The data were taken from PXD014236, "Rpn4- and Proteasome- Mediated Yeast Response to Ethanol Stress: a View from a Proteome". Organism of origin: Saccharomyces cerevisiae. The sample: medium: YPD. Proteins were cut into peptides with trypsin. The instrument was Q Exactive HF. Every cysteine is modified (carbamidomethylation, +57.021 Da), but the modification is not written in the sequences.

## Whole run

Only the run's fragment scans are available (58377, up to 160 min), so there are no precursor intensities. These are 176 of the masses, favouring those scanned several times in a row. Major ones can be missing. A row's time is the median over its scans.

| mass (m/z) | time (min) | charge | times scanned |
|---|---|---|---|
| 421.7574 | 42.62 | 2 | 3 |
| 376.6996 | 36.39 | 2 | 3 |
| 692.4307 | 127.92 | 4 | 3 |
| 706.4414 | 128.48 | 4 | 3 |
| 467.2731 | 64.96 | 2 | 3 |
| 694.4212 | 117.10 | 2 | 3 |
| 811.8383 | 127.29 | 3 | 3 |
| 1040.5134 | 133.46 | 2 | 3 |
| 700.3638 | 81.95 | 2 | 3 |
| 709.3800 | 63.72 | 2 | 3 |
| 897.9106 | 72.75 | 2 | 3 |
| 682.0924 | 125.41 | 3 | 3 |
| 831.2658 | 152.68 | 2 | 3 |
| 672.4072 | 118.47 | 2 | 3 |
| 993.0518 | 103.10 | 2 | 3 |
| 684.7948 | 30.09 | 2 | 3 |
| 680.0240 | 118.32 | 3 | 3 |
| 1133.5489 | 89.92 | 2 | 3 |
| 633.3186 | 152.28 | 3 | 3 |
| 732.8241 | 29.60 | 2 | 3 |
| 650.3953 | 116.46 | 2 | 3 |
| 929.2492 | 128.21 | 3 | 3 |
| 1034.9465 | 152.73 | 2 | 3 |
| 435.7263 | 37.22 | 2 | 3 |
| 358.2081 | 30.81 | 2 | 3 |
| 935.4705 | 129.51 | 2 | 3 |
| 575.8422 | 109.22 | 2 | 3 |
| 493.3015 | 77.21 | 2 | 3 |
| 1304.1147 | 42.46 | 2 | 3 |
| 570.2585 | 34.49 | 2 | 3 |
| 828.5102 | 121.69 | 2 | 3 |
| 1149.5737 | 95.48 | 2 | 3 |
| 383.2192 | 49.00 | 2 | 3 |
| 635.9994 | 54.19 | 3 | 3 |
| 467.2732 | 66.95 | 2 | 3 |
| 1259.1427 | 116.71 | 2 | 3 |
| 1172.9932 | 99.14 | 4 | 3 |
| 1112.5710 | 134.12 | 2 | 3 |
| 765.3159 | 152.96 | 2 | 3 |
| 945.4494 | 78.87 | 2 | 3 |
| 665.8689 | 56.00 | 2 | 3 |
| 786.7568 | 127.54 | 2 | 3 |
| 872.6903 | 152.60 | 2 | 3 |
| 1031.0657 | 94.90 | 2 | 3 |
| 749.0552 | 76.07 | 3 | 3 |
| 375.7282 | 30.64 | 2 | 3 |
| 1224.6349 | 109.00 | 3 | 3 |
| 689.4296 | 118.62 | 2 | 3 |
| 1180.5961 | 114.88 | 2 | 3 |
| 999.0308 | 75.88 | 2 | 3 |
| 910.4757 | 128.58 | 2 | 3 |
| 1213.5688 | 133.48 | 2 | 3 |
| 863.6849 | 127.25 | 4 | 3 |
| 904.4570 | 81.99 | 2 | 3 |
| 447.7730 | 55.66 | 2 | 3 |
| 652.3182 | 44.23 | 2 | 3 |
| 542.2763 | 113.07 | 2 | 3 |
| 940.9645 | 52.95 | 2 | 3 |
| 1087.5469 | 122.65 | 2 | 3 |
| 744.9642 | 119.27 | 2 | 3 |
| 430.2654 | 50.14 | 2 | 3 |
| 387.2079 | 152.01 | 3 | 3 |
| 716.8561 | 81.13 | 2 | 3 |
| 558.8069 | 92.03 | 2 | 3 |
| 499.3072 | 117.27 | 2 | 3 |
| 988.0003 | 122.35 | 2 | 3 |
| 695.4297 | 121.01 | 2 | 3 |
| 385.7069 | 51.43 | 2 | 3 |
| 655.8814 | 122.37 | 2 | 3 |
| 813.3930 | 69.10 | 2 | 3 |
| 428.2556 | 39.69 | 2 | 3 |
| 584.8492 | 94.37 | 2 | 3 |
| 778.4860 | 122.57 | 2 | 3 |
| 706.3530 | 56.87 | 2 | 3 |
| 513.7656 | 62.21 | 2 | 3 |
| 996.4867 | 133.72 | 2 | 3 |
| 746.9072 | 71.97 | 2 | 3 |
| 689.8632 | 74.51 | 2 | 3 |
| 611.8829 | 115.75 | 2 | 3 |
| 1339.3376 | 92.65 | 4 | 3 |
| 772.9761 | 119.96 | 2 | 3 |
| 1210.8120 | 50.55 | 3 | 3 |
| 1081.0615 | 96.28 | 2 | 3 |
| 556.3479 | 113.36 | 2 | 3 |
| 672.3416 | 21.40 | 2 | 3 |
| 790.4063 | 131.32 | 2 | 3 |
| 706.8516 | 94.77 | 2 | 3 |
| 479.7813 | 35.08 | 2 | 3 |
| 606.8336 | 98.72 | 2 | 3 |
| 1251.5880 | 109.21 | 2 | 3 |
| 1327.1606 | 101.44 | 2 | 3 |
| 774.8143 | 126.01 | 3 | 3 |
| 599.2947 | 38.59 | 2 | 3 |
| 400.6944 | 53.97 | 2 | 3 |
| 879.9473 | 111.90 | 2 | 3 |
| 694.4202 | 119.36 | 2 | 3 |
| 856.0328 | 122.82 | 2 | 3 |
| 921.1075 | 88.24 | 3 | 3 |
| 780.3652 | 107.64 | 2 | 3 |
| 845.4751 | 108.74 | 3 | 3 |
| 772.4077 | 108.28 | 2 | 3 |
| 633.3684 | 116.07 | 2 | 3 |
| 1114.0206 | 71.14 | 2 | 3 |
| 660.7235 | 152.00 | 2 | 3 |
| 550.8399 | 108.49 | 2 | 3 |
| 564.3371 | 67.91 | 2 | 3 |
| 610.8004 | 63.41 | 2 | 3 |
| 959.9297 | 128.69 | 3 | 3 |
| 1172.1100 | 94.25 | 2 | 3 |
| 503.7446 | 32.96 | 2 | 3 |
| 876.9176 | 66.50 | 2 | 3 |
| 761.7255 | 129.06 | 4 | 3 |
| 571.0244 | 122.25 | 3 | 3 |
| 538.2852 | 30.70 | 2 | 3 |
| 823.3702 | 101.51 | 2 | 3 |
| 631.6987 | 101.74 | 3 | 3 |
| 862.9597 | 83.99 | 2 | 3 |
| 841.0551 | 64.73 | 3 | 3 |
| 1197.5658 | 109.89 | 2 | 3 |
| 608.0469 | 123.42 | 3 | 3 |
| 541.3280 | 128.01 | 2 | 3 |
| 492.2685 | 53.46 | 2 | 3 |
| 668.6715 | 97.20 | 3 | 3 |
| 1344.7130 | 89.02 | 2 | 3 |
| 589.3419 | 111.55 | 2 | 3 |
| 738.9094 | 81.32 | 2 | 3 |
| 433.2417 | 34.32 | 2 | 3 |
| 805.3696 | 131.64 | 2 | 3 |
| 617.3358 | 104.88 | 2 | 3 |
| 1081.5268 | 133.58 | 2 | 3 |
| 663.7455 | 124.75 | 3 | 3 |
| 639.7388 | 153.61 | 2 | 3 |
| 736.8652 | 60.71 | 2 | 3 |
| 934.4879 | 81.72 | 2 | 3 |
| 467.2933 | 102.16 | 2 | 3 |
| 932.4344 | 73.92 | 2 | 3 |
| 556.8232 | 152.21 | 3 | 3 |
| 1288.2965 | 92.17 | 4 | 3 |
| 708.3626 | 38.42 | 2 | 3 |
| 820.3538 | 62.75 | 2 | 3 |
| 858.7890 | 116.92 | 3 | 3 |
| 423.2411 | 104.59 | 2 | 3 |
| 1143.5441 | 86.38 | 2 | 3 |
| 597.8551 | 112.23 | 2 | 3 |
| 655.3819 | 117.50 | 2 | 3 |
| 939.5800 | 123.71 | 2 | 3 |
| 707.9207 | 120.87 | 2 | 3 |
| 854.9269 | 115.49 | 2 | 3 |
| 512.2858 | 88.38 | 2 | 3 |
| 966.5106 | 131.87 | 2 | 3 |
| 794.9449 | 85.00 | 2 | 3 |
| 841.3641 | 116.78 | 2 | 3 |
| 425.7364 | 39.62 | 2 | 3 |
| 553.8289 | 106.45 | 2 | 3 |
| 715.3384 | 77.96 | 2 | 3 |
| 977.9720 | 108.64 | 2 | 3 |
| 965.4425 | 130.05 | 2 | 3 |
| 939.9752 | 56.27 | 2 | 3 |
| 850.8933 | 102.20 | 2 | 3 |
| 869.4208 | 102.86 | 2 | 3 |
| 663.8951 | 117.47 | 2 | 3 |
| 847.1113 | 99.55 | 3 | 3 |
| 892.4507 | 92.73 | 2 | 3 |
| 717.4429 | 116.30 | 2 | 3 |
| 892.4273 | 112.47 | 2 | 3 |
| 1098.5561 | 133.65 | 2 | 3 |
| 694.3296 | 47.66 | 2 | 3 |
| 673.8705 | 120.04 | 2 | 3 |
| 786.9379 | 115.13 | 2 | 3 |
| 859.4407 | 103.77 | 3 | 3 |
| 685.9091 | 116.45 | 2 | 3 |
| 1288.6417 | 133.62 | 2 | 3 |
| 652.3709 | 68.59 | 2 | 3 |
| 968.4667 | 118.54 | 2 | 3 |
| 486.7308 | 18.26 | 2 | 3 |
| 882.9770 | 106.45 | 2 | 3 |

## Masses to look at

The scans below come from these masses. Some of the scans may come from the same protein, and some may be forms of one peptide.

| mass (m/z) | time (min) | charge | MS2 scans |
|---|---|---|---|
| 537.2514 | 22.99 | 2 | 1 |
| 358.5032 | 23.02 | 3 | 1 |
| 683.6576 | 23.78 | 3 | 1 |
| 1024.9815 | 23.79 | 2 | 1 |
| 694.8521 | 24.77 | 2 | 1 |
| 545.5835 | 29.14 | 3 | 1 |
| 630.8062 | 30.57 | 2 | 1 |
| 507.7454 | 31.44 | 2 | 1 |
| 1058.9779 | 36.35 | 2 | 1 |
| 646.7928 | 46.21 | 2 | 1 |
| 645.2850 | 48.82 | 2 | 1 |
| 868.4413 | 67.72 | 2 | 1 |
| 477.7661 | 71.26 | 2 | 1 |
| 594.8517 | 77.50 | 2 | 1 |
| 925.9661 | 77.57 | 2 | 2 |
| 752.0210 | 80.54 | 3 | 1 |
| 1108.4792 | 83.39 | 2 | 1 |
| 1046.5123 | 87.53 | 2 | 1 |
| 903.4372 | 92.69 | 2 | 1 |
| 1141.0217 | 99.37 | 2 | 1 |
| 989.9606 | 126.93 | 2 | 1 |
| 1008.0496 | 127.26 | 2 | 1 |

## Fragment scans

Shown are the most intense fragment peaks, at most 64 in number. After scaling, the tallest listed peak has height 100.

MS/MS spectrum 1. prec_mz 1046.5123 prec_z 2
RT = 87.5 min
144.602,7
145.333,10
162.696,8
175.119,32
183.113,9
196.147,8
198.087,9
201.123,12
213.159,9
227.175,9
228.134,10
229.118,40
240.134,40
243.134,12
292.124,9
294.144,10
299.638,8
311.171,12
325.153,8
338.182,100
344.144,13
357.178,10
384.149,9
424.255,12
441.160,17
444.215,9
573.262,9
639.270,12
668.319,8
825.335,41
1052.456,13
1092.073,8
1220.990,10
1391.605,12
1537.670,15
Match: GTVIALENLENIGEGEDYR (strong, 90%)
Protein: Splicing factor MUD2 (MUD2, P36084)
Matched peaks:
144.602,7 = none
145.333,10 = none
162.696,8 = none
175.119,32 = y1
183.113,9 = internal-TV-H2O
196.147,8 = none
198.087,9 = none
201.123,12 = internal-TV
213.159,9 = internal-VI
227.175,9 = none
228.134,10 = internal-NL
229.118,40 = none
240.134,40 = b3-H2O
243.134,12 = internal-LE
292.124,9 = none
294.144,10 = none
299.638,8 = none
311.171,12 = none
325.153,8 = none
338.182,100 = y2
344.144,13 = none
357.178,10 = internal-LEN
384.149,9 = none
424.255,12 = b5-H2O
441.160,17 = none
444.215,9 = none
573.262,9 = none
639.270,12 = y5
668.319,8 = none
825.335,41 = y7
1052.456,13 = y9
1092.073,8 = none
1220.990,10 = none
1391.605,12 = y12-NH3
1537.670,15 = y13

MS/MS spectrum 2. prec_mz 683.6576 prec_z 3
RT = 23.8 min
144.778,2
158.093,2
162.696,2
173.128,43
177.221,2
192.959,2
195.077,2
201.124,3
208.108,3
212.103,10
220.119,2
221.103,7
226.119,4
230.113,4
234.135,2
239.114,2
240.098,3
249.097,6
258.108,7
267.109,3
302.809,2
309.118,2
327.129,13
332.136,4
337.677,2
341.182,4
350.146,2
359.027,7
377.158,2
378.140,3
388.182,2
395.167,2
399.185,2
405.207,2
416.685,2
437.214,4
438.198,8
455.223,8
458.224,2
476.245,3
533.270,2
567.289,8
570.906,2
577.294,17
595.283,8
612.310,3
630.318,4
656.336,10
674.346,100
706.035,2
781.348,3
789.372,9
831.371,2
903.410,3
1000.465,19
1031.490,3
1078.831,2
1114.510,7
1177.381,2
Match: SIQEHPDKNPNDPTATER (very strong, 99%)
Protein: DnaJ-like protein 1 (DJP1, P40564)
Matched peaks:
144.778,2 = none
158.093,2 = y1-NH3
162.696,2 = none
173.128,43 = a2
177.221,2 = none
192.959,2 = none
195.077,2 = none
201.124,3 = b2
208.108,3 = none
212.103,10 = internal-NP
220.119,2 = none
221.103,7 = none
226.119,4 = none
230.113,4 = y4-NH3++
234.135,2 = none
239.114,2 = internal-EH-CO
240.098,3 = internal-QE-H2O
249.097,6 = internal-EH-H2O
258.108,7 = internal-QE
267.109,3 = internal-EH
302.809,2 = none
309.118,2 = none
327.129,13 = internal-PND
332.136,4 = none
337.677,2 = y6++
341.182,4 = internal-PDK
350.146,2 = internal-HPD
359.027,7 = none
377.158,2 = internal-QEH-H2O
378.140,3 = none
388.182,2 = y3-NH3
395.167,2 = internal-QEH
399.185,2 = none
405.207,2 = y3
416.685,2 = none
437.214,4 = none
438.198,8 = none
455.223,8 = internal-PDKN
458.224,2 = b4
476.245,3 = y4
533.270,2 = none
567.289,8 = a5
570.906,2 = none
577.294,17 = y5
595.283,8 = b5
612.310,3 = none
630.318,4 = none
656.336,10 = y6-H2O
674.346,100 = y6
706.035,2 = none
781.348,3 = none
789.372,9 = y7
831.371,2 = none
903.410,3 = y8
1000.465,19 = y9
1031.490,3 = b9-H2O
1078.831,2 = none
1114.510,7 = y10
1177.381,2 = none

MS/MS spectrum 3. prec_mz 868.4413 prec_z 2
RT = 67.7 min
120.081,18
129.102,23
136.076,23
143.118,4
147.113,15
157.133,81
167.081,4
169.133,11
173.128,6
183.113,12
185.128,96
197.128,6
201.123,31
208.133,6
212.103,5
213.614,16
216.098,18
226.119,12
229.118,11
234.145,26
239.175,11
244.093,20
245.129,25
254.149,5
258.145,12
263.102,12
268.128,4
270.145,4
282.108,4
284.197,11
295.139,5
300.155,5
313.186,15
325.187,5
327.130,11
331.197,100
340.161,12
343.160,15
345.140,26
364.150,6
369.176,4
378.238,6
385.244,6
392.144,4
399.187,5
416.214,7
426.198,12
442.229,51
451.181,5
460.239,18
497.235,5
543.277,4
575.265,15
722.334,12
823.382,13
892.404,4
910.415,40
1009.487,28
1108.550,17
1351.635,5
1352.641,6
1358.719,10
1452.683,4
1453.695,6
Match: ALVTGGEVVSTFDEPSK (very strong, 99%)
Protein: T-complex protein 1 subunit beta (CCT2, P39076)
Matched peaks:
120.081,18 = immonium F
129.102,23 = y1-H2O
136.076,23 = none
143.118,4 = none
147.113,15 = y1
157.133,81 = a2
167.081,4 = none
169.133,11 = none
173.128,6 = internal-VT-CO
183.113,12 = internal-VT-H2O
185.128,96 = b2
197.128,6 = none
201.123,31 = internal-VT
208.133,6 = none
212.103,5 = none
213.614,16 = none
216.098,18 = internal-TGG
226.119,12 = none
229.118,11 = internal-EV
234.145,26 = y2
239.175,11 = none
244.093,20 = internal-GGE
245.129,25 = none
254.149,5 = none
258.145,12 = internal-VTG
263.102,12 = internal-FD
268.128,4 = none
270.145,4 = none
282.108,4 = none
284.197,11 = b3
295.139,5 = none
300.155,5 = none
313.186,15 = y3-H2O
325.187,5 = none
327.130,11 = none
331.197,100 = y3
340.161,12 = none
343.160,15 = internal-GGEV
345.140,26 = internal-TGGE
364.150,6 = internal-TFD
369.176,4 = none
378.238,6 = none
385.244,6 = b4
392.144,4 = internal-FDE
399.187,5 = none
416.214,7 = none
426.198,12 = none
442.229,51 = y4-H2O
451.181,5 = internal-STFD
460.239,18 = y4
497.235,5 = none
543.277,4 = none
575.265,15 = y5
722.334,12 = y6
823.382,13 = y7
892.404,4 = y8-H2O
910.415,40 = y8
1009.487,28 = y9
1108.550,17 = y10
1351.635,5 = y13
1352.641,6 = y13 M+1
1358.719,10 = none
1452.683,4 = y14
1453.695,6 = y14 M+1

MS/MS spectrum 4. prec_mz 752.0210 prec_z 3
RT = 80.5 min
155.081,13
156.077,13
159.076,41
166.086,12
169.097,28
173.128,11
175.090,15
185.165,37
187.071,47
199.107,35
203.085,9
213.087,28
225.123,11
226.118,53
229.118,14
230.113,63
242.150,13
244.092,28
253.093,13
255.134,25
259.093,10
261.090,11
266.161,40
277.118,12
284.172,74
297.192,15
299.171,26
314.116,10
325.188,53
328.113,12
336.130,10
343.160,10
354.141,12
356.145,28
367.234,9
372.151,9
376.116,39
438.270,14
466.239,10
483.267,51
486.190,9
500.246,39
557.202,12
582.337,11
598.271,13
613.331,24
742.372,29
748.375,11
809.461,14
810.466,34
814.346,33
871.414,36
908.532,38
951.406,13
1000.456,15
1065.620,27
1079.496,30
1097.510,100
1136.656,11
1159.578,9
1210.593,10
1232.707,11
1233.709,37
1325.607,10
Match: GELGLQAMEDLPEEEITDHK (very strong, 99%)
Protein: IML2-like protein YKR018C (YKR018C, P36114) (or a close relative)
Matched peaks:
155.081,13 = none
156.077,13 = none
159.076,41 = a2
166.086,12 = none
169.097,28 = none
173.128,11 = none
175.090,15 = none
185.165,37 = none
187.071,47 = b2
199.107,35 = none
203.085,9 = none
213.087,28 = none
225.123,11 = none
226.118,53 = none
229.118,14 = none
230.113,63 = none
242.150,13 = none
244.092,28 = none
253.093,13 = none
255.134,25 = none
259.093,10 = none
261.090,11 = none
266.161,40 = y2-H2O
277.118,12 = none
284.172,74 = y2
297.192,15 = none
299.171,26 = internal-GLQ
314.116,10 = none
325.188,53 = none
328.113,12 = none
336.130,10 = internal-TDH-H2O
343.160,10 = none
354.141,12 = internal-TDH
356.145,28 = internal-PEE
367.234,9 = none
372.151,9 = none
376.116,39 = internal-MED
438.270,14 = none
466.239,10 = none
483.267,51 = none
486.190,9 = none
500.246,39 = y4
557.202,12 = none
582.337,11 = none
598.271,13 = internal-PEEEI
613.331,24 = y5
742.372,29 = y6
748.375,11 = none
809.461,14 = none
810.466,34 = none
814.346,33 = none
871.414,36 = y7
908.532,38 = none
951.406,13 = none
1000.456,15 = y8
1065.620,27 = none
1079.496,30 = y9-H2O
1097.510,100 = y9
1136.656,11 = none
1159.578,9 = none
1210.593,10 = y10
1232.707,11 = none
1233.709,37 = none
1325.607,10 = none

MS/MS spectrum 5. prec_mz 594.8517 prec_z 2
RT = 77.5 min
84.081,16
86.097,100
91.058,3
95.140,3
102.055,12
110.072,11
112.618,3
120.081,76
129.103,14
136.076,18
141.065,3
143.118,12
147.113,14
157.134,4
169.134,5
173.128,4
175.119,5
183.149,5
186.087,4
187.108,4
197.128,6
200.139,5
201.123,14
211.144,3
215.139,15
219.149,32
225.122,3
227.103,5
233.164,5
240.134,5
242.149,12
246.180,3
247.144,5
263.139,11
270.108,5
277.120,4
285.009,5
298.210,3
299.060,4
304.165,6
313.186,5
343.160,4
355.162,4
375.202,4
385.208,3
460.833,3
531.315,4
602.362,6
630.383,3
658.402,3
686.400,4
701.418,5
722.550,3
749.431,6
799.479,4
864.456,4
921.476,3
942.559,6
Match: FVGAIAVGDLVK (strong, 90%)
Protein: T-complex protein 1 subunit beta (CCT2, P39076)
Matched peaks:
84.081,16 = immonium K-NH3
86.097,100 = immonium L/I
91.058,3 = none
95.140,3 = none
102.055,12 = none
110.072,11 = none
112.618,3 = none
120.081,76 = immonium F
129.103,14 = y1-H2O
136.076,18 = none
141.065,3 = none
143.118,12 = none
147.113,14 = y1
157.134,4 = none
169.134,5 = none
173.128,4 = none
175.119,5 = none
183.149,5 = none
186.087,4 = none
187.108,4 = none
197.128,6 = none
200.139,5 = none
201.123,14 = none
211.144,3 = none
215.139,15 = none
219.149,32 = a2
225.122,3 = none
227.103,5 = none
233.164,5 = none
240.134,5 = none
242.149,12 = internal-GAI
246.180,3 = y2
247.144,5 = b2
263.139,11 = none
270.108,5 = none
277.120,4 = none
285.009,5 = none
298.210,3 = none
299.060,4 = none
304.165,6 = b3
313.186,5 = internal-GAIA
343.160,4 = internal-AVGD
355.162,4 = none
375.202,4 = b4
385.208,3 = internal-VGDL
460.833,3 = none
531.315,4 = y5
602.362,6 = none
630.383,3 = y6
658.402,3 = none
686.400,4 = none
701.418,5 = y7
722.550,3 = none
749.431,6 = none
799.479,4 = none
864.456,4 = none
921.476,3 = none
942.559,6 = y10

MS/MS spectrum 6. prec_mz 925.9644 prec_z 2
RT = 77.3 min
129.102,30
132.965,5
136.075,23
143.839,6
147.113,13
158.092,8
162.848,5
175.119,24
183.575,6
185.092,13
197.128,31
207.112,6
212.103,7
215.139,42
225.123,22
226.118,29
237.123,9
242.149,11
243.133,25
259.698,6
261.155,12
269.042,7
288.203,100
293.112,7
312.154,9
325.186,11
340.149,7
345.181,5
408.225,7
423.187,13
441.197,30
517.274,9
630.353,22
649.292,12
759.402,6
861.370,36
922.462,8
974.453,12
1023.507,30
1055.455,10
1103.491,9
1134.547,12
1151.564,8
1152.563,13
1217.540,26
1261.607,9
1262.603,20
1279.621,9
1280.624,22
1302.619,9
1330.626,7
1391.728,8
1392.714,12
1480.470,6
Match: ELDTLQQTYELNDLR (strong, 90%)
Protein: DASH complex subunit SPC19 (SPC19, Q03954)
Matched peaks:
129.102,30 = none
132.965,5 = none
136.075,23 = immonium Y
143.839,6 = none
147.113,13 = none
158.092,8 = y1-NH3
162.848,5 = none
175.119,24 = y1
183.575,6 = none
185.092,13 = none
197.128,31 = none
207.112,6 = none
212.103,7 = none
215.139,42 = a2
225.123,22 = b2-H2O
226.118,29 = none
237.123,9 = none
242.149,11 = internal-LQ
243.133,25 = b2
259.698,6 = none
261.155,12 = none
269.042,7 = none
288.203,100 = y2
293.112,7 = internal-YE
312.154,9 = none
325.186,11 = none
340.149,7 = b3-H2O
345.181,5 = none
408.225,7 = none
423.187,13 = none
441.197,30 = b4-H2O
517.274,9 = y4
630.353,22 = y5
649.292,12 = none
759.402,6 = y6
861.370,36 = none
922.462,8 = y7
974.453,12 = none
1023.507,30 = y8
1055.455,10 = none
1103.491,9 = none
1134.547,12 = y9-NH3
1151.564,8 = y9
1152.563,13 = none
1217.540,26 = none
1261.607,9 = y10-H2O
1262.603,20 = y10-NH3
1279.621,9 = y10
1280.624,22 = none
1302.619,9 = none
1330.626,7 = none
1391.728,8 = none
1392.714,12 = y11
1480.470,6 = none

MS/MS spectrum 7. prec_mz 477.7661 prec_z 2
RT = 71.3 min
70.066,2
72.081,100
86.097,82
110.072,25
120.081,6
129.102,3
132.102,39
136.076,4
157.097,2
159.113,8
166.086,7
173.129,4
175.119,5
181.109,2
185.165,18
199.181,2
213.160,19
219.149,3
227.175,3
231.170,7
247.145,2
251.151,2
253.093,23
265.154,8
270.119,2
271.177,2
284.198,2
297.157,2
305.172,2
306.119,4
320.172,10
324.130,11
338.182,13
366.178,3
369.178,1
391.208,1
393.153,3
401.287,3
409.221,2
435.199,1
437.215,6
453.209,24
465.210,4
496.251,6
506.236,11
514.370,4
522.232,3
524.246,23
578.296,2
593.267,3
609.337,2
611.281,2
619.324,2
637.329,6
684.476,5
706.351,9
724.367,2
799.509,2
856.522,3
Match: SLHDALSVL (very strong, 99%)
Protein: T-complex protein 1 subunit beta (CCT2, P39076)
Matched peaks:
70.066,2 = none
72.081,100 = immonium V
86.097,82 = immonium L/I
110.072,25 = immonium H
120.081,6 = none
129.102,3 = none
132.102,39 = y1
136.076,4 = none
157.097,2 = none
159.113,8 = none
166.086,7 = none
173.129,4 = a2
175.119,5 = none
181.109,2 = none
185.165,18 = none
199.181,2 = none
213.160,19 = y2-H2O
219.149,3 = none
227.175,3 = none
231.170,7 = y2
247.145,2 = none
251.151,2 = internal-LH
253.093,23 = internal-HD
265.154,8 = none
270.119,2 = none
271.177,2 = none
284.198,2 = none
297.157,2 = none
305.172,2 = none
306.119,4 = none
320.172,10 = b3-H2O
324.130,11 = internal-HDA
338.182,13 = b3
366.178,3 = internal-LHD
369.178,1 = none
391.208,1 = none
393.153,3 = none
401.287,3 = none
409.221,2 = none
435.199,1 = b4-H2O
437.215,6 = internal-LHDA
453.209,24 = b4
465.210,4 = none
496.251,6 = a5
506.236,11 = b5-H2O
514.370,4 = none
522.232,3 = none
524.246,23 = b5
578.296,2 = none
593.267,3 = none
609.337,2 = a6
611.281,2 = none
619.324,2 = b6-H2O
637.329,6 = b6
684.476,5 = none
706.351,9 = b7-H2O
724.367,2 = b7
799.509,2 = none
856.522,3 = none

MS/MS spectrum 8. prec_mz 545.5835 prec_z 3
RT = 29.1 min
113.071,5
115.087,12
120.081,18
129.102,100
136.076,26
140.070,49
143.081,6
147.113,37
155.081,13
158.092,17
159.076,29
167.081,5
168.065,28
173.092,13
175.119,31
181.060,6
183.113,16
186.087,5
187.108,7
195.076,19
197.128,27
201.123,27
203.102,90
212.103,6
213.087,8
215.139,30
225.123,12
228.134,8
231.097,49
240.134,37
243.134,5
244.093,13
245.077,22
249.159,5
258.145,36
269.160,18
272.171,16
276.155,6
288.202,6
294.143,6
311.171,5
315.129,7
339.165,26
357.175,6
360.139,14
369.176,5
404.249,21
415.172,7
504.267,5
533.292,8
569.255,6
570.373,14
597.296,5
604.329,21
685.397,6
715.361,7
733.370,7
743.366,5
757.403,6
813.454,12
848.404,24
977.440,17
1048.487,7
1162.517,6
Match: TEELNAEDEAEKEK (very strong, 99%)
Protein: DnaJ-like protein 1 (DJP1, P40564)
Matched peaks:
113.071,5 = none
115.087,12 = none
120.081,18 = none
129.102,100 = y1-H2O
136.076,26 = none
140.070,49 = none
143.081,6 = none
147.113,37 = y1
155.081,13 = none
158.092,17 = none
159.076,29 = none
167.081,5 = none
168.065,28 = none
173.092,13 = none
175.119,31 = none
181.060,6 = none
183.113,16 = none
186.087,5 = none
187.108,7 = none
195.076,19 = none
197.128,27 = none
201.123,27 = none
203.102,90 = a2
212.103,6 = none
213.087,8 = b2-H2O
215.139,30 = none
225.123,12 = none
228.134,8 = none
231.097,49 = b2
240.134,37 = none
243.134,5 = none
244.093,13 = none
245.077,22 = none
249.159,5 = none
258.145,36 = y2-H2O
269.160,18 = none
272.171,16 = none
276.155,6 = y2
288.202,6 = none
294.143,6 = none
311.171,5 = none
315.129,7 = internal-NAE
339.165,26 = internal-ELN-H2O
357.175,6 = internal-ELN
360.139,14 = b3
369.176,5 = none
404.249,21 = y3
415.172,7 = none
504.267,5 = none
533.292,8 = y4
569.255,6 = b5-H2O
570.373,14 = none
597.296,5 = none
604.329,21 = y5
685.397,6 = none
715.361,7 = y6-H2O
733.370,7 = y6
743.366,5 = none
757.403,6 = none
813.454,12 = none
848.404,24 = y7
977.440,17 = y8
1048.487,7 = y9
1162.517,6 = y10

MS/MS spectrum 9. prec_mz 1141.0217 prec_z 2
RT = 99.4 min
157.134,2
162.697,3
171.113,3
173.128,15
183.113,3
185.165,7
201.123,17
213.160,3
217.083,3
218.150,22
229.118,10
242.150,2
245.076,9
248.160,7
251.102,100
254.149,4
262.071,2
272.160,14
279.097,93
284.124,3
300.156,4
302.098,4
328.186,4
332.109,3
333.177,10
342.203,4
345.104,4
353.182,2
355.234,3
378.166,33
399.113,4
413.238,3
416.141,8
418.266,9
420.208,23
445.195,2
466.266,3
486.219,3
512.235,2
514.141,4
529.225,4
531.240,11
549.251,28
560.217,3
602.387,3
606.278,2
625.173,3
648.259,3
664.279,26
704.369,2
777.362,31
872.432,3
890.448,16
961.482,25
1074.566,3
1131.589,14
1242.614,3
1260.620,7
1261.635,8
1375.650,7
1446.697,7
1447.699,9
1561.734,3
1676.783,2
Match: DYVLDDNADEGLALLDESDAK (very strong, 99%)
Protein: IML2-like protein YKR018C (YKR018C, P36114) (or a close relative)
Matched peaks:
157.134,2 = none
162.697,3 = none
171.113,3 = internal-GL
173.128,15 = none
183.113,3 = none
185.165,7 = internal-VL-CO
201.123,17 = y2-NH3
213.160,3 = internal-VL
217.083,3 = internal-ES
218.150,22 = y2
229.118,10 = internal-LD
242.150,2 = internal-GLA
245.076,9 = internal-DE
248.160,7 = none
251.102,100 = a2
254.149,4 = none
262.071,2 = none
272.160,14 = none
279.097,93 = b2
284.124,3 = none
300.156,4 = internal-EGL
302.098,4 = internal-DEG
328.186,4 = internal-VLD
332.109,3 = internal-DES
333.177,10 = y3
342.203,4 = internal-LLD
345.104,4 = internal-DDN
353.182,2 = none
355.234,3 = internal-GLAL
378.166,33 = b3
399.113,4 = none
413.238,3 = internal-ALLD
416.141,8 = internal-DDNA
418.266,9 = none
420.208,23 = y4
445.195,2 = internal-LDES
466.266,3 = none
486.219,3 = none
512.235,2 = none
514.141,4 = none
529.225,4 = none
531.240,11 = y5-H2O
549.251,28 = y5
560.217,3 = none
602.387,3 = none
606.278,2 = b5
625.173,3 = none
648.259,3 = none
664.279,26 = y6
704.369,2 = none
777.362,31 = y7
872.432,3 = y8-H2O
890.448,16 = y8
961.482,25 = y9
1074.566,3 = y10
1131.589,14 = y11
1242.614,3 = y12-H2O
1260.620,7 = y12
1261.635,8 = none
1375.650,7 = y13
1446.697,7 = y14
1447.699,9 = y14 M+1
1561.734,3 = none
1676.783,2 = none

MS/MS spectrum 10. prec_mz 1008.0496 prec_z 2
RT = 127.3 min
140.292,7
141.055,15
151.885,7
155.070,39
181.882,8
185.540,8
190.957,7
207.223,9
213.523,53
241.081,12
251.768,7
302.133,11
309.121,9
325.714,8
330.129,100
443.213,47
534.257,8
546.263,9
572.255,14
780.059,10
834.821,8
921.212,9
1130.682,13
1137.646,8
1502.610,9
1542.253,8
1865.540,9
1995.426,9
Match: (+42.01)-TDALEQSVLALEGTVSVLK (weak, 60%)
Protein: DASH complex subunit SPC19 (SPC19, Q03954), if the peptide is right
Matched peaks:
140.292,7 = none
141.055,15 = none
151.885,7 = none
155.070,39 = none
181.882,8 = none
185.540,8 = none
190.957,7 = none
207.223,9 = none
213.523,53 = none
241.081,12 = b2-H2O
251.768,7 = none
302.133,11 = a3
309.121,9 = none
325.714,8 = none
330.129,100 = b3
443.213,47 = b4
534.257,8 = none
546.263,9 = none
572.255,14 = b5
780.059,10 = none
834.821,8 = none
921.212,9 = none
1130.682,13 = none
1137.646,8 = none
1502.610,9 = none
1542.253,8 = none
1865.540,9 = none
1995.426,9 = none

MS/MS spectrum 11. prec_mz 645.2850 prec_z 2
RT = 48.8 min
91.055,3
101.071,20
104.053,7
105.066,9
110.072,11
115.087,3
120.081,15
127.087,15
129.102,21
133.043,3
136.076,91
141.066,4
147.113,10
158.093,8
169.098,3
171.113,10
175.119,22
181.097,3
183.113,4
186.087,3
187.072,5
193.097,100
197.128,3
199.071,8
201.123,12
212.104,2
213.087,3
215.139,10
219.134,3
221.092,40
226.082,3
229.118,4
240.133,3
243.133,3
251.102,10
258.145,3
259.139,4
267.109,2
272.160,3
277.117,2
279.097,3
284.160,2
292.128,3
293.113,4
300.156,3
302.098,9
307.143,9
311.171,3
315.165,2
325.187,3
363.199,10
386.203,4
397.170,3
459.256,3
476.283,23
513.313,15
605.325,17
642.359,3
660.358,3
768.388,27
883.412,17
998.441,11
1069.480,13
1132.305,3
Match: GYADDYELSTR (very strong, 99%)
Protein: IML2-like protein YKR018C (YKR018C, P36114) (or a close relative)
Matched peaks:
91.055,3 = none
101.071,20 = none
104.053,7 = none
105.066,9 = none
110.072,11 = none
115.087,3 = none
120.081,15 = none
127.087,15 = none
129.102,21 = none
133.043,3 = none
136.076,91 = immonium Y
141.066,4 = none
147.113,10 = none
158.093,8 = y1-NH3
169.098,3 = none
171.113,10 = none
175.119,22 = y1
181.097,3 = none
183.113,4 = internal-LS-H2O
186.087,3 = none
187.072,5 = internal-AD
193.097,100 = a2
197.128,3 = none
199.071,8 = none
201.123,12 = internal-LS
212.104,2 = none
213.087,3 = none
215.139,10 = internal-EL-CO
219.134,3 = none
221.092,40 = b2
226.082,3 = none
229.118,4 = none
240.133,3 = none
243.133,3 = internal-EL
251.102,10 = internal-DY-CO
258.145,3 = none
259.139,4 = y2-NH3
267.109,2 = none
272.160,3 = none
277.117,2 = none
279.097,3 = internal-DY
284.160,2 = none
292.128,3 = b3
293.113,4 = internal-YE
300.156,3 = none
302.098,9 = internal-ADD
307.143,9 = none
311.171,3 = none
315.165,2 = none
325.187,3 = none
363.199,10 = y3
386.203,4 = none
397.170,3 = none
459.256,3 = y4-NH3
476.283,23 = y4
513.313,15 = none
605.325,17 = y5
642.359,3 = none
660.358,3 = none
768.388,27 = y6
883.412,17 = y7
998.441,11 = y8
1069.480,13 = y9
1132.305,3 = none

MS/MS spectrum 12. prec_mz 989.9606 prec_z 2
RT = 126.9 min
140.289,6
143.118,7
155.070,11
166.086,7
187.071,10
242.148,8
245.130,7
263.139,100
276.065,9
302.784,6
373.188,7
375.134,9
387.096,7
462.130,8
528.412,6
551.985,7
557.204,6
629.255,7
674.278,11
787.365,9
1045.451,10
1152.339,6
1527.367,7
Match: LGECDVIEEIMLGEQPF (strong, 90%)
Protein: T-complex protein 1 subunit beta (CCT2, P39076)
Matched peaks:
140.289,6 = none
143.118,7 = a2
155.070,11 = none
166.086,7 = y1
187.071,10 = internal-GE
242.148,8 = none
245.130,7 = y2-H2O
263.139,100 = y2
276.065,9 = internal-CD
302.784,6 = none
373.188,7 = y3-H2O
375.134,9 = internal-CDV
387.096,7 = none
462.130,8 = internal-GECD
528.412,6 = none
551.985,7 = none
557.204,6 = b5-H2O
629.255,7 = none
674.278,11 = b6
787.365,9 = b7
1045.451,10 = b9
1152.339,6 = none
1527.367,7 = none

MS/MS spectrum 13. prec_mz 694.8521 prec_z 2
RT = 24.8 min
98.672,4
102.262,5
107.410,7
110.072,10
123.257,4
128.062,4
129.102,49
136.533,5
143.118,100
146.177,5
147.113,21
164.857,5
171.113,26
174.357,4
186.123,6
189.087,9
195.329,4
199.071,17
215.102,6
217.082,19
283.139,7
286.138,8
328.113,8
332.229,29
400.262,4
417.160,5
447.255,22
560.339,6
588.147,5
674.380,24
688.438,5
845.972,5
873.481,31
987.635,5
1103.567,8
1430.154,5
Match: AVDTEAQNIDGKK (very strong, 99%)
Protein: T-complex protein 1 subunit beta (CCT2, P39076)
Matched peaks:
98.672,4 = none
102.262,5 = none
107.410,7 = none
110.072,10 = none
123.257,4 = none
128.062,4 = none
129.102,49 = y1-H2O
136.533,5 = none
143.118,100 = a2
146.177,5 = none
147.113,21 = y1
164.857,5 = none
171.113,26 = b2
174.357,4 = none
186.123,6 = internal-GK
189.087,9 = internal-DT-CO
195.329,4 = none
199.071,17 = internal-DT-H2O
215.102,6 = internal-VD
217.082,19 = internal-DT
283.139,7 = none
286.138,8 = b3
328.113,8 = none
332.229,29 = y3
400.262,4 = none
417.160,5 = internal-DTEA
447.255,22 = y4
560.339,6 = y5
588.147,5 = none
674.380,24 = y6
688.438,5 = none
845.972,5 = none
873.481,31 = y8
987.635,5 = none
1103.567,8 = y10
1430.154,5 = none

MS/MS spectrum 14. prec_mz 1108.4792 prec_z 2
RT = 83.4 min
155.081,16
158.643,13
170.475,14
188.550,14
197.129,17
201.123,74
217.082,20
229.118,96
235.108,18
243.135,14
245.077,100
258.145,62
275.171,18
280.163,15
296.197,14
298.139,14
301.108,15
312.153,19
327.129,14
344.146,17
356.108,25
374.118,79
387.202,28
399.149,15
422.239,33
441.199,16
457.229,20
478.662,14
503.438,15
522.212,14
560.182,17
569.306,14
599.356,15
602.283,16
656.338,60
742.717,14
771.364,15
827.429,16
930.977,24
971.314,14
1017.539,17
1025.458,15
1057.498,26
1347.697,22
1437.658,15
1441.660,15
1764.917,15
Match: LDIDEEADEEAGSADSFFQK (strong, 90%)
Protein: Protein SGT1 (SGT1, Q08446)
Matched peaks:
155.081,16 = none
158.643,13 = none
170.475,14 = none
188.550,14 = none
197.129,17 = none
201.123,74 = a2
217.082,20 = none
229.118,96 = b2
235.108,18 = none
243.135,14 = none
245.077,100 = none
258.145,62 = y2-NH3
275.171,18 = y2
280.163,15 = none
296.197,14 = none
298.139,14 = none
301.108,15 = none
312.153,19 = none
327.129,14 = none
344.146,17 = internal-DID
356.108,25 = internal-DEE-H2O
374.118,79 = internal-DEE
387.202,28 = none
399.149,15 = none
422.239,33 = y3
441.199,16 = none
457.229,20 = b4
478.662,14 = none
503.438,15 = none
522.212,14 = none
560.182,17 = none
569.306,14 = y4
599.356,15 = none
602.283,16 = none
656.338,60 = y5
742.717,14 = none
771.364,15 = y6
827.429,16 = none
930.977,24 = none
971.314,14 = none
1017.539,17 = none
1025.458,15 = none
1057.498,26 = y10
1347.697,22 = none
1437.658,15 = none
1441.660,15 = none
1764.917,15 = none

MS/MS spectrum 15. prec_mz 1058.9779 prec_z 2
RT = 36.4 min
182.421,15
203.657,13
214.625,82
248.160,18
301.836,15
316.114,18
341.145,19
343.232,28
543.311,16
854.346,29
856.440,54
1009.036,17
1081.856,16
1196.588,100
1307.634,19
Match: TSTSDEATQPNEPSEAEPVK (weak, 60%)
Protein: Protein SOK2 (SOK2, P53438), if the peptide is right
Matched peaks:
182.421,15 = none
203.657,13 = none
214.625,82 = none
248.160,18 = none
301.836,15 = none
316.114,18 = internal-DEA
341.145,19 = internal-PNE
343.232,28 = y3
543.311,16 = y5
854.346,29 = none
856.440,54 = y8
1009.036,17 = none
1081.856,16 = none
1196.588,100 = y11
1307.634,19 = y12-NH3

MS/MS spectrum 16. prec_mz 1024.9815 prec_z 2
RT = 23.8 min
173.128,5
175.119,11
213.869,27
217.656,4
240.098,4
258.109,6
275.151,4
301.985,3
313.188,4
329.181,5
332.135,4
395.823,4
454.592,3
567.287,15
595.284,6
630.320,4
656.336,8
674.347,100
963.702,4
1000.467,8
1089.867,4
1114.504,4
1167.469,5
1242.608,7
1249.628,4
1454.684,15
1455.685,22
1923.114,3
Same neutral mass as scan 2, in a different charge state and at about the same time. The peaks in common include scan 2's b5, y6, y9 and y10.
Match: SIQEHPDKNPNDPTATER (strong, 90%)
Protein: DnaJ-like protein 1 (DJP1, P40564)
Matched peaks:
173.128,5 = a2
175.119,11 = y1
213.869,27 = none
217.656,4 = none
240.098,4 = internal-QE-H2O
258.109,6 = internal-QE
275.151,4 = none
301.985,3 = none
313.188,4 = none
329.181,5 = b3
332.135,4 = none
395.823,4 = none
454.592,3 = none
567.287,15 = a5
595.284,6 = b5
630.320,4 = none
656.336,8 = y6-H2O
674.347,100 = y6
963.702,4 = none
1000.467,8 = y9
1089.867,4 = none
1114.504,4 = y10
1167.469,5 = none
1242.608,7 = y11
1249.628,4 = none
1454.684,15 = y13
1455.685,22 = y13 M+1
1923.114,3 = none

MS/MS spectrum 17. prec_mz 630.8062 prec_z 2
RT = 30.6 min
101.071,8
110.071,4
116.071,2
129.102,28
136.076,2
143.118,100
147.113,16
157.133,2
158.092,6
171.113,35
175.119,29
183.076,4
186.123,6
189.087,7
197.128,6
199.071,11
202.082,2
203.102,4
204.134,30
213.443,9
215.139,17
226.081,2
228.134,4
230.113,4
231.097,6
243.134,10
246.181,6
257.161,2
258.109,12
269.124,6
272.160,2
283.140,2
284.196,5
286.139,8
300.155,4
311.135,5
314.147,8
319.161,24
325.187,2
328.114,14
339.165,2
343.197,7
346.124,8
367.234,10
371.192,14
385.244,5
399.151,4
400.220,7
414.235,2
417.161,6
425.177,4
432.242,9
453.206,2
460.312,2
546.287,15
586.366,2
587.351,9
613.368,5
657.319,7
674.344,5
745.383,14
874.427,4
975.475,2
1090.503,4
Relative to scan 13, the neutral mass is about 128.09 Da lighter. Recurring here: scan 13's b2, b3 and y1. Moved by the same mass: that scan's y3 to 204.134 (y2 here), y4 to 319.161 (y3 here), y5 to 432.242 (y4 here), y6 to 546.287 (y5 here), y8 to 745.383 (y7 here).
Match: AVDTEAQNIDGK (very strong, 99%)
Protein: T-complex protein 1 subunit beta (CCT2, P39076)
Matched peaks:
101.071,8 = immonium Q
110.071,4 = none
116.071,2 = none
129.102,28 = y1-H2O
136.076,2 = none
143.118,100 = a2
147.113,16 = y1
157.133,2 = none
158.092,6 = none
171.113,35 = b2
175.119,29 = none
183.076,4 = none
186.123,6 = y2-H2O
189.087,7 = none
197.128,6 = none
199.071,11 = none
202.082,2 = none
203.102,4 = internal-TE-CO
204.134,30 = y2
213.443,9 = none
215.139,17 = none
226.081,2 = none
228.134,4 = internal-NI
230.113,4 = none
231.097,6 = internal-TE
243.134,10 = none
246.181,6 = none
257.161,2 = none
258.109,12 = none
269.124,6 = none
272.160,2 = none
283.140,2 = none
284.196,5 = none
286.139,8 = b3
300.155,4 = none
311.135,5 = none
314.147,8 = internal-AQN
319.161,24 = y3
325.187,2 = none
328.114,14 = internal-DTE-H2O
339.165,2 = none
343.197,7 = none
346.124,8 = internal-DTE
367.234,10 = none
371.192,14 = none
385.244,5 = none
399.151,4 = none
400.220,7 = none
414.235,2 = y4-H2O
417.161,6 = internal-DTEA
425.177,4 = none
432.242,9 = y4
453.206,2 = none
460.312,2 = none
546.287,15 = y5
586.366,2 = none
587.351,9 = none
613.368,5 = none
657.319,7 = y6-NH3
674.344,5 = y6
745.383,14 = y7
874.427,4 = y8
975.475,2 = y9
1090.503,4 = y10

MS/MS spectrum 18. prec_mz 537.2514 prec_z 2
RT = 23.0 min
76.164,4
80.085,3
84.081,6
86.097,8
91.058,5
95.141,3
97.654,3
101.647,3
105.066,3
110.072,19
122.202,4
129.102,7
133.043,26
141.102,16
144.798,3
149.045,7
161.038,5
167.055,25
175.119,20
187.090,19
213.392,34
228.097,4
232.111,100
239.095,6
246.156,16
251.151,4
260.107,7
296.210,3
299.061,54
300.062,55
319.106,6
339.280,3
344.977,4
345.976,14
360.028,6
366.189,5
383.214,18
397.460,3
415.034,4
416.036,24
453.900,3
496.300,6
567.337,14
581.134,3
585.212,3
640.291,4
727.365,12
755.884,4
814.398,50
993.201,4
Match: CVSCAIHAR (very strong, 99%)
Protein: Small ribosomal subunit protein eS26A (RPS26A, P39938) (or a close relative)
Matched peaks:
76.164,4 = none
80.085,3 = none
84.081,6 = none
86.097,8 = immonium L/I
91.058,5 = none
95.141,3 = none
97.654,3 = none
101.647,3 = none
105.066,3 = none
110.072,19 = immonium H
122.202,4 = none
129.102,7 = none
133.043,26 = a1
141.102,16 = none
144.798,3 = none
149.045,7 = none
161.038,5 = none
167.055,25 = none
175.119,20 = y1
187.090,19 = none
213.392,34 = none
228.097,4 = none
232.111,100 = a2
239.095,6 = none
246.156,16 = y2
251.151,4 = internal-IH
260.107,7 = b2
296.210,3 = none
299.061,54 = none
300.062,55 = none
319.106,6 = internal-SCA
339.280,3 = none
344.977,4 = none
345.976,14 = none
360.028,6 = none
366.189,5 = y3-NH3
383.214,18 = y3
397.460,3 = none
415.034,4 = none
416.036,24 = none
453.900,3 = none
496.300,6 = y4
567.337,14 = y5
581.134,3 = none
585.212,3 = none
640.291,4 = none
727.365,12 = y6
755.884,4 = none
814.398,50 = y7
993.201,4 = none

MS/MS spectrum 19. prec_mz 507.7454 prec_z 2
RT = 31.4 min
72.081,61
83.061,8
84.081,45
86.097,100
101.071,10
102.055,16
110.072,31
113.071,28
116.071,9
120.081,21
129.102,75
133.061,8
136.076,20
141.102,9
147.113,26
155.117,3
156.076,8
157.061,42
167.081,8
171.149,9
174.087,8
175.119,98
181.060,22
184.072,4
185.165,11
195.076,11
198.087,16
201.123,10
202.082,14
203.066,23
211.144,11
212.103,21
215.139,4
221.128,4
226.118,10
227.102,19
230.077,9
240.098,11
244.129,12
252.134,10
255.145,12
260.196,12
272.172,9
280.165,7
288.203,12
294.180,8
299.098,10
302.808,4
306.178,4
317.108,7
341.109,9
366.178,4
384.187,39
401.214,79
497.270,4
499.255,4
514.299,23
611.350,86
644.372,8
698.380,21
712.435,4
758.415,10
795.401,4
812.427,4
Match: SDNSPLPER (very strong, 99%)
Protein: Topoisomerase I damage affected protein 2 (TDA2, P40045)
Matched peaks:
72.081,61 = none
83.061,8 = none
84.081,45 = none
86.097,100 = immonium L/I
101.071,10 = none
102.055,16 = immonium E
110.072,31 = none
113.071,28 = none
116.071,9 = none
120.081,21 = none
129.102,75 = none
133.061,8 = none
136.076,20 = none
141.102,9 = none
147.113,26 = none
155.117,3 = none
156.076,8 = none
157.061,42 = none
167.081,8 = none
171.149,9 = none
174.087,8 = internal-NS-CO
175.119,98 = y1
181.060,22 = none
184.072,4 = internal-NS-H2O
185.165,11 = none
195.076,11 = none
198.087,16 = none
201.123,10 = none
202.082,14 = internal-NS
203.066,23 = b2
211.144,11 = internal-PL
212.103,21 = none
215.139,4 = none
221.128,4 = none
226.118,10 = none
227.102,19 = internal-PE
230.077,9 = internal-DN
240.098,11 = none
244.129,12 = none
252.134,10 = none
255.145,12 = none
260.196,12 = none
272.172,9 = none
280.165,7 = none
288.203,12 = none
294.180,8 = none
299.098,10 = b3-H2O
302.808,4 = none
306.178,4 = y5++
317.108,7 = b3
341.109,9 = none
366.178,4 = none
384.187,39 = y3-NH3
401.214,79 = y3
497.270,4 = y4-NH3
499.255,4 = none
514.299,23 = y4
611.350,86 = y5
644.372,8 = none
698.380,21 = y6
712.435,4 = none
758.415,10 = none
795.401,4 = y7-NH3
812.427,4 = y7

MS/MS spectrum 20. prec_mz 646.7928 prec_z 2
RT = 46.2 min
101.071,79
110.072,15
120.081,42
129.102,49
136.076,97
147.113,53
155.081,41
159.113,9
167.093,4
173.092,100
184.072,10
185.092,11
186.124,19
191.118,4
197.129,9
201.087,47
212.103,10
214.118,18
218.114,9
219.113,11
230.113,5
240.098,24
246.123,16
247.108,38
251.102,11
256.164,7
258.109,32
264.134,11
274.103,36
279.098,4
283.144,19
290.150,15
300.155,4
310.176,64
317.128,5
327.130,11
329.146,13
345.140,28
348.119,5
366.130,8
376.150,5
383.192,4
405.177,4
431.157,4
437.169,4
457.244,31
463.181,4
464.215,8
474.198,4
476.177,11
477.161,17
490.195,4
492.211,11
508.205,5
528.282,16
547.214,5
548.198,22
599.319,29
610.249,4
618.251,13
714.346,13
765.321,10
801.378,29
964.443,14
Match: AEQYSDAAFYK (very strong, 99%)
Protein: Thioredoxin-2 (TRX2, P22803)
Matched peaks:
101.071,79 = immonium Q
110.072,15 = none
120.081,42 = immonium F
129.102,49 = y1-H2O
136.076,97 = immonium Y
147.113,53 = y1
155.081,41 = none
159.113,9 = none
167.093,4 = none
173.092,100 = a2
184.072,10 = none
185.092,11 = none
186.124,19 = none
191.118,4 = internal-AF-CO
197.129,9 = none
201.087,47 = b2
212.103,10 = none
214.118,18 = none
218.114,9 = none
219.113,11 = internal-AF
230.113,5 = internal-EQ-CO
240.098,24 = internal-EQ-H2O
246.123,16 = none
247.108,38 = none
251.102,11 = internal-YS
256.164,7 = none
258.109,32 = internal-EQ
264.134,11 = none
274.103,36 = internal-SDA
279.098,4 = none
283.144,19 = none
290.150,15 = internal-AAF
300.155,4 = none
310.176,64 = y2
317.128,5 = none
327.130,11 = none
329.146,13 = b3
345.140,28 = internal-SDAA
348.119,5 = internal-YSD-H2O
366.130,8 = internal-YSD
376.150,5 = none
383.192,4 = none
405.177,4 = internal-DAAF
431.157,4 = none
437.169,4 = internal-YSDA
457.244,31 = y3
463.181,4 = none
464.215,8 = a4
474.198,4 = b4-H2O
476.177,11 = none
477.161,17 = none
490.195,4 = none
492.211,11 = b4
508.205,5 = internal-EQYS
528.282,16 = y4
547.214,5 = none
548.198,22 = none
599.319,29 = y5
610.249,4 = none
618.251,13 = none
714.346,13 = y6
765.321,10 = none
801.378,29 = y7
964.443,14 = y8

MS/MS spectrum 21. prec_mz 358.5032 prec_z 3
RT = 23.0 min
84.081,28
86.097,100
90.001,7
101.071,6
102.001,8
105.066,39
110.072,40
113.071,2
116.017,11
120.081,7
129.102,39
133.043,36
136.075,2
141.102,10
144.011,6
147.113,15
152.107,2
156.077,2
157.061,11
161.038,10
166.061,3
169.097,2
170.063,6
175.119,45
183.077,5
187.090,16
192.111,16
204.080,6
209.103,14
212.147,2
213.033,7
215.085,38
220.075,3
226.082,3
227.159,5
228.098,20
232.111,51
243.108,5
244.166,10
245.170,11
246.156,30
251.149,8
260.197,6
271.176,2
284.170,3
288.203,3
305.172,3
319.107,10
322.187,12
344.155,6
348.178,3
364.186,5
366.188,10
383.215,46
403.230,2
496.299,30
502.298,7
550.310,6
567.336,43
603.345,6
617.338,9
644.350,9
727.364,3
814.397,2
The same neutral mass as scan 18, in a different charge state and at about the same time. The peaks in common include scan 18's y1, y2, y3, y4, y5, y6 and y7.
Match: CVSCAIHAR (very strong, 99%)
Protein: Small ribosomal subunit protein eS26A (RPS26A, P39938) (or a close relative)
Matched peaks:
84.081,28 = none
86.097,100 = immonium L/I
90.001,7 = none
101.071,6 = none
102.001,8 = none
105.066,39 = none
110.072,40 = immonium H
113.071,2 = none
116.017,11 = none
120.081,7 = none
129.102,39 = none
133.043,36 = a1
136.075,2 = none
141.102,10 = none
144.011,6 = none
147.113,15 = none
152.107,2 = none
156.077,2 = none
157.061,11 = none
161.038,10 = none
166.061,3 = none
169.097,2 = none
170.063,6 = none
175.119,45 = y1
183.077,5 = none
187.090,16 = none
192.111,16 = y3++
204.080,6 = none
209.103,14 = internal-HA
212.147,2 = none
213.033,7 = none
215.085,38 = none
220.075,3 = none
226.082,3 = none
227.159,5 = none
228.098,20 = none
232.111,51 = a2
243.108,5 = none
244.166,10 = none
245.170,11 = none
246.156,30 = y2
251.149,8 = internal-IH
260.197,6 = none
271.176,2 = none
284.170,3 = y5++
288.203,3 = none
305.172,3 = none
319.107,10 = internal-SCA
322.187,12 = internal-AIH
344.155,6 = none
348.178,3 = none
364.186,5 = y6++
366.188,10 = y3-NH3
383.215,46 = y3
403.230,2 = none
496.299,30 = y4
502.298,7 = none
550.310,6 = y5-NH3
567.336,43 = y5
603.345,6 = none
617.338,9 = none
644.350,9 = none
727.364,3 = y6
814.397,2 = y7

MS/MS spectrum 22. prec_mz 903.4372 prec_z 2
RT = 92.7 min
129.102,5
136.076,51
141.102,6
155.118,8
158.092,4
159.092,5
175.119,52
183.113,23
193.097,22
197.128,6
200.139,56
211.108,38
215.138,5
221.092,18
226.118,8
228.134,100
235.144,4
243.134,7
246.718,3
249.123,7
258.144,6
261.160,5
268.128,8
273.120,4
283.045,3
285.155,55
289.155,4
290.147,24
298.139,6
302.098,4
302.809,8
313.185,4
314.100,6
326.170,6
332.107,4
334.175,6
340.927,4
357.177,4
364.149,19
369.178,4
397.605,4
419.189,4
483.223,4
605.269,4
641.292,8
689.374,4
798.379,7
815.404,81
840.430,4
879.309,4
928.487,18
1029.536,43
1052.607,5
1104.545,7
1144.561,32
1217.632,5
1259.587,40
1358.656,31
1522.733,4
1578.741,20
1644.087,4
Match: NLGYVDDTLPLWEDR (very strong, 99%)
Protein: Protein SGT1 (SGT1, Q08446)
Matched peaks:
129.102,5 = none
136.076,51 = immonium Y
141.102,6 = none
155.118,8 = none
158.092,4 = y1-NH3
159.092,5 = immonium W
175.119,52 = y1
183.113,23 = none
193.097,22 = internal-GY-CO
197.128,6 = internal-TL-H2O
200.139,56 = a2
211.108,38 = b2-NH3
215.138,5 = internal-TL
221.092,18 = internal-GY
226.118,8 = none
228.134,100 = b2
235.144,4 = none
243.134,7 = none
246.718,3 = none
249.123,7 = none
258.144,6 = none
261.160,5 = none
268.128,8 = b3-NH3
273.120,4 = y2-NH3
283.045,3 = none
285.155,55 = b3
289.155,4 = none
290.147,24 = y2
298.139,6 = none
302.098,4 = none
302.809,8 = none
313.185,4 = none
314.100,6 = internal-DDT-H2O
326.170,6 = none
332.107,4 = internal-DDT
334.175,6 = internal-LGY
340.927,4 = none
357.177,4 = none
364.149,19 = none
369.178,4 = none
397.605,4 = none
419.189,4 = y3
483.223,4 = none
605.269,4 = y4
641.292,8 = internal-PLWED
689.374,4 = none
798.379,7 = y6-NH3
815.404,81 = y6
840.430,4 = none
879.309,4 = none
928.487,18 = y7
1029.536,43 = y8
1052.607,5 = none
1104.545,7 = none
1144.561,32 = y9
1217.632,5 = none
1259.587,40 = y10
1358.656,31 = y11
1522.733,4 = none
1578.741,20 = y13
1644.087,4 = none

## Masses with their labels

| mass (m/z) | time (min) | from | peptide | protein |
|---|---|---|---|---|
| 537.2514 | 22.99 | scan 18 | CVSCAIHAR | RPS26A (or a close relative) |
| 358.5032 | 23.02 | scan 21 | CVSCAIHAR | RPS26A (or a close relative) |
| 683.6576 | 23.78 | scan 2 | SIQEHPDKNPNDPTATER | DJP1 |
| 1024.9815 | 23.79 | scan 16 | SIQEHPDKNPNDPTATER | DJP1 |
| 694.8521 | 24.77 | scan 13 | AVDTEAQNIDGKK | CCT2 |
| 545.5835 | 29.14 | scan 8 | TEELNAEDEAEKEK | DJP1 |
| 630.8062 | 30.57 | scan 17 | AVDTEAQNIDGK | CCT2 |
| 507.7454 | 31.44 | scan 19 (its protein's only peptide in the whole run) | SDNSPLPER | TDA2 (rests on one peptide) |
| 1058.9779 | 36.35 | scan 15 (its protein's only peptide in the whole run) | TSTSDEATQPNEPSEAEPVK (uncertain) | SOK2, if the peptide is right (rests on one peptide) |
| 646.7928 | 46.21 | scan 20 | AEQYSDAAFYK | TRX2 |
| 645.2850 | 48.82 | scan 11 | GYADDYELSTR | YKR018C (or a close relative) |
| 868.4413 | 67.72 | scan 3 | ALVTGGEVVSTFDEPSK | CCT2 |
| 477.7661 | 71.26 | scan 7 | SLHDALSVL | CCT2 |
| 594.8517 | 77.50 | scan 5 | FVGAIAVGDLVK | CCT2 |
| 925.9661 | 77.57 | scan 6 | ELDTLQQTYELNDLR | SPC19 |
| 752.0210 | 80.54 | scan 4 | GELGLQAMEDLPEEEITDHK | YKR018C (or a close relative) |
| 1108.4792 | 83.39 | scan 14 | LDIDEEADEEAGSADSFFQK | SGT1 |
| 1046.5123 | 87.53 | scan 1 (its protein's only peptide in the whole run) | GTVIALENLENIGEGEDYR | MUD2 (rests on one peptide) |
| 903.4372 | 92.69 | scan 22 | NLGYVDDTLPLWEDR | SGT1 |
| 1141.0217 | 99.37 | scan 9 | DYVLDDNADEGLALLDESDAK | YKR018C (or a close relative) |
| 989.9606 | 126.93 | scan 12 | LGECDVIEEIMLGEQPF | CCT2 |
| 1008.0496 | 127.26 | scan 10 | (+42.01)-TDALEQSVLALEGTVSVLK (uncertain) | SPC19, if the peptide is right |

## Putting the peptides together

- Scans 2, 8 and 16: 2 peptides of DnaJ-like protein 1 (DJP1, P40564). These scans cover residues 30-47 and 113-126 of its 432 residues.
- Scans 3, 5, 7, 12, 13 and 17: 6 peptides of T-complex protein 1 subunit beta (CCT2, P39076). These scans cover residues 23-34, 318-334, 337-353, 383-391 and 414-426 of its 527 residues.
- Scans 4, 9 and 11: 3 peptides of IML2-like protein YKR018C (YKR018C, P36114). These scans cover residues 40-60, 254-273 and 699-709 of its 725 residues. Each could also come from a close relative.
- Scans 14 and 22: 2 peptides of Protein SGT1 (SGT1, Q08446). These scans cover residues 116-130 and 326-345 of its 395 residues.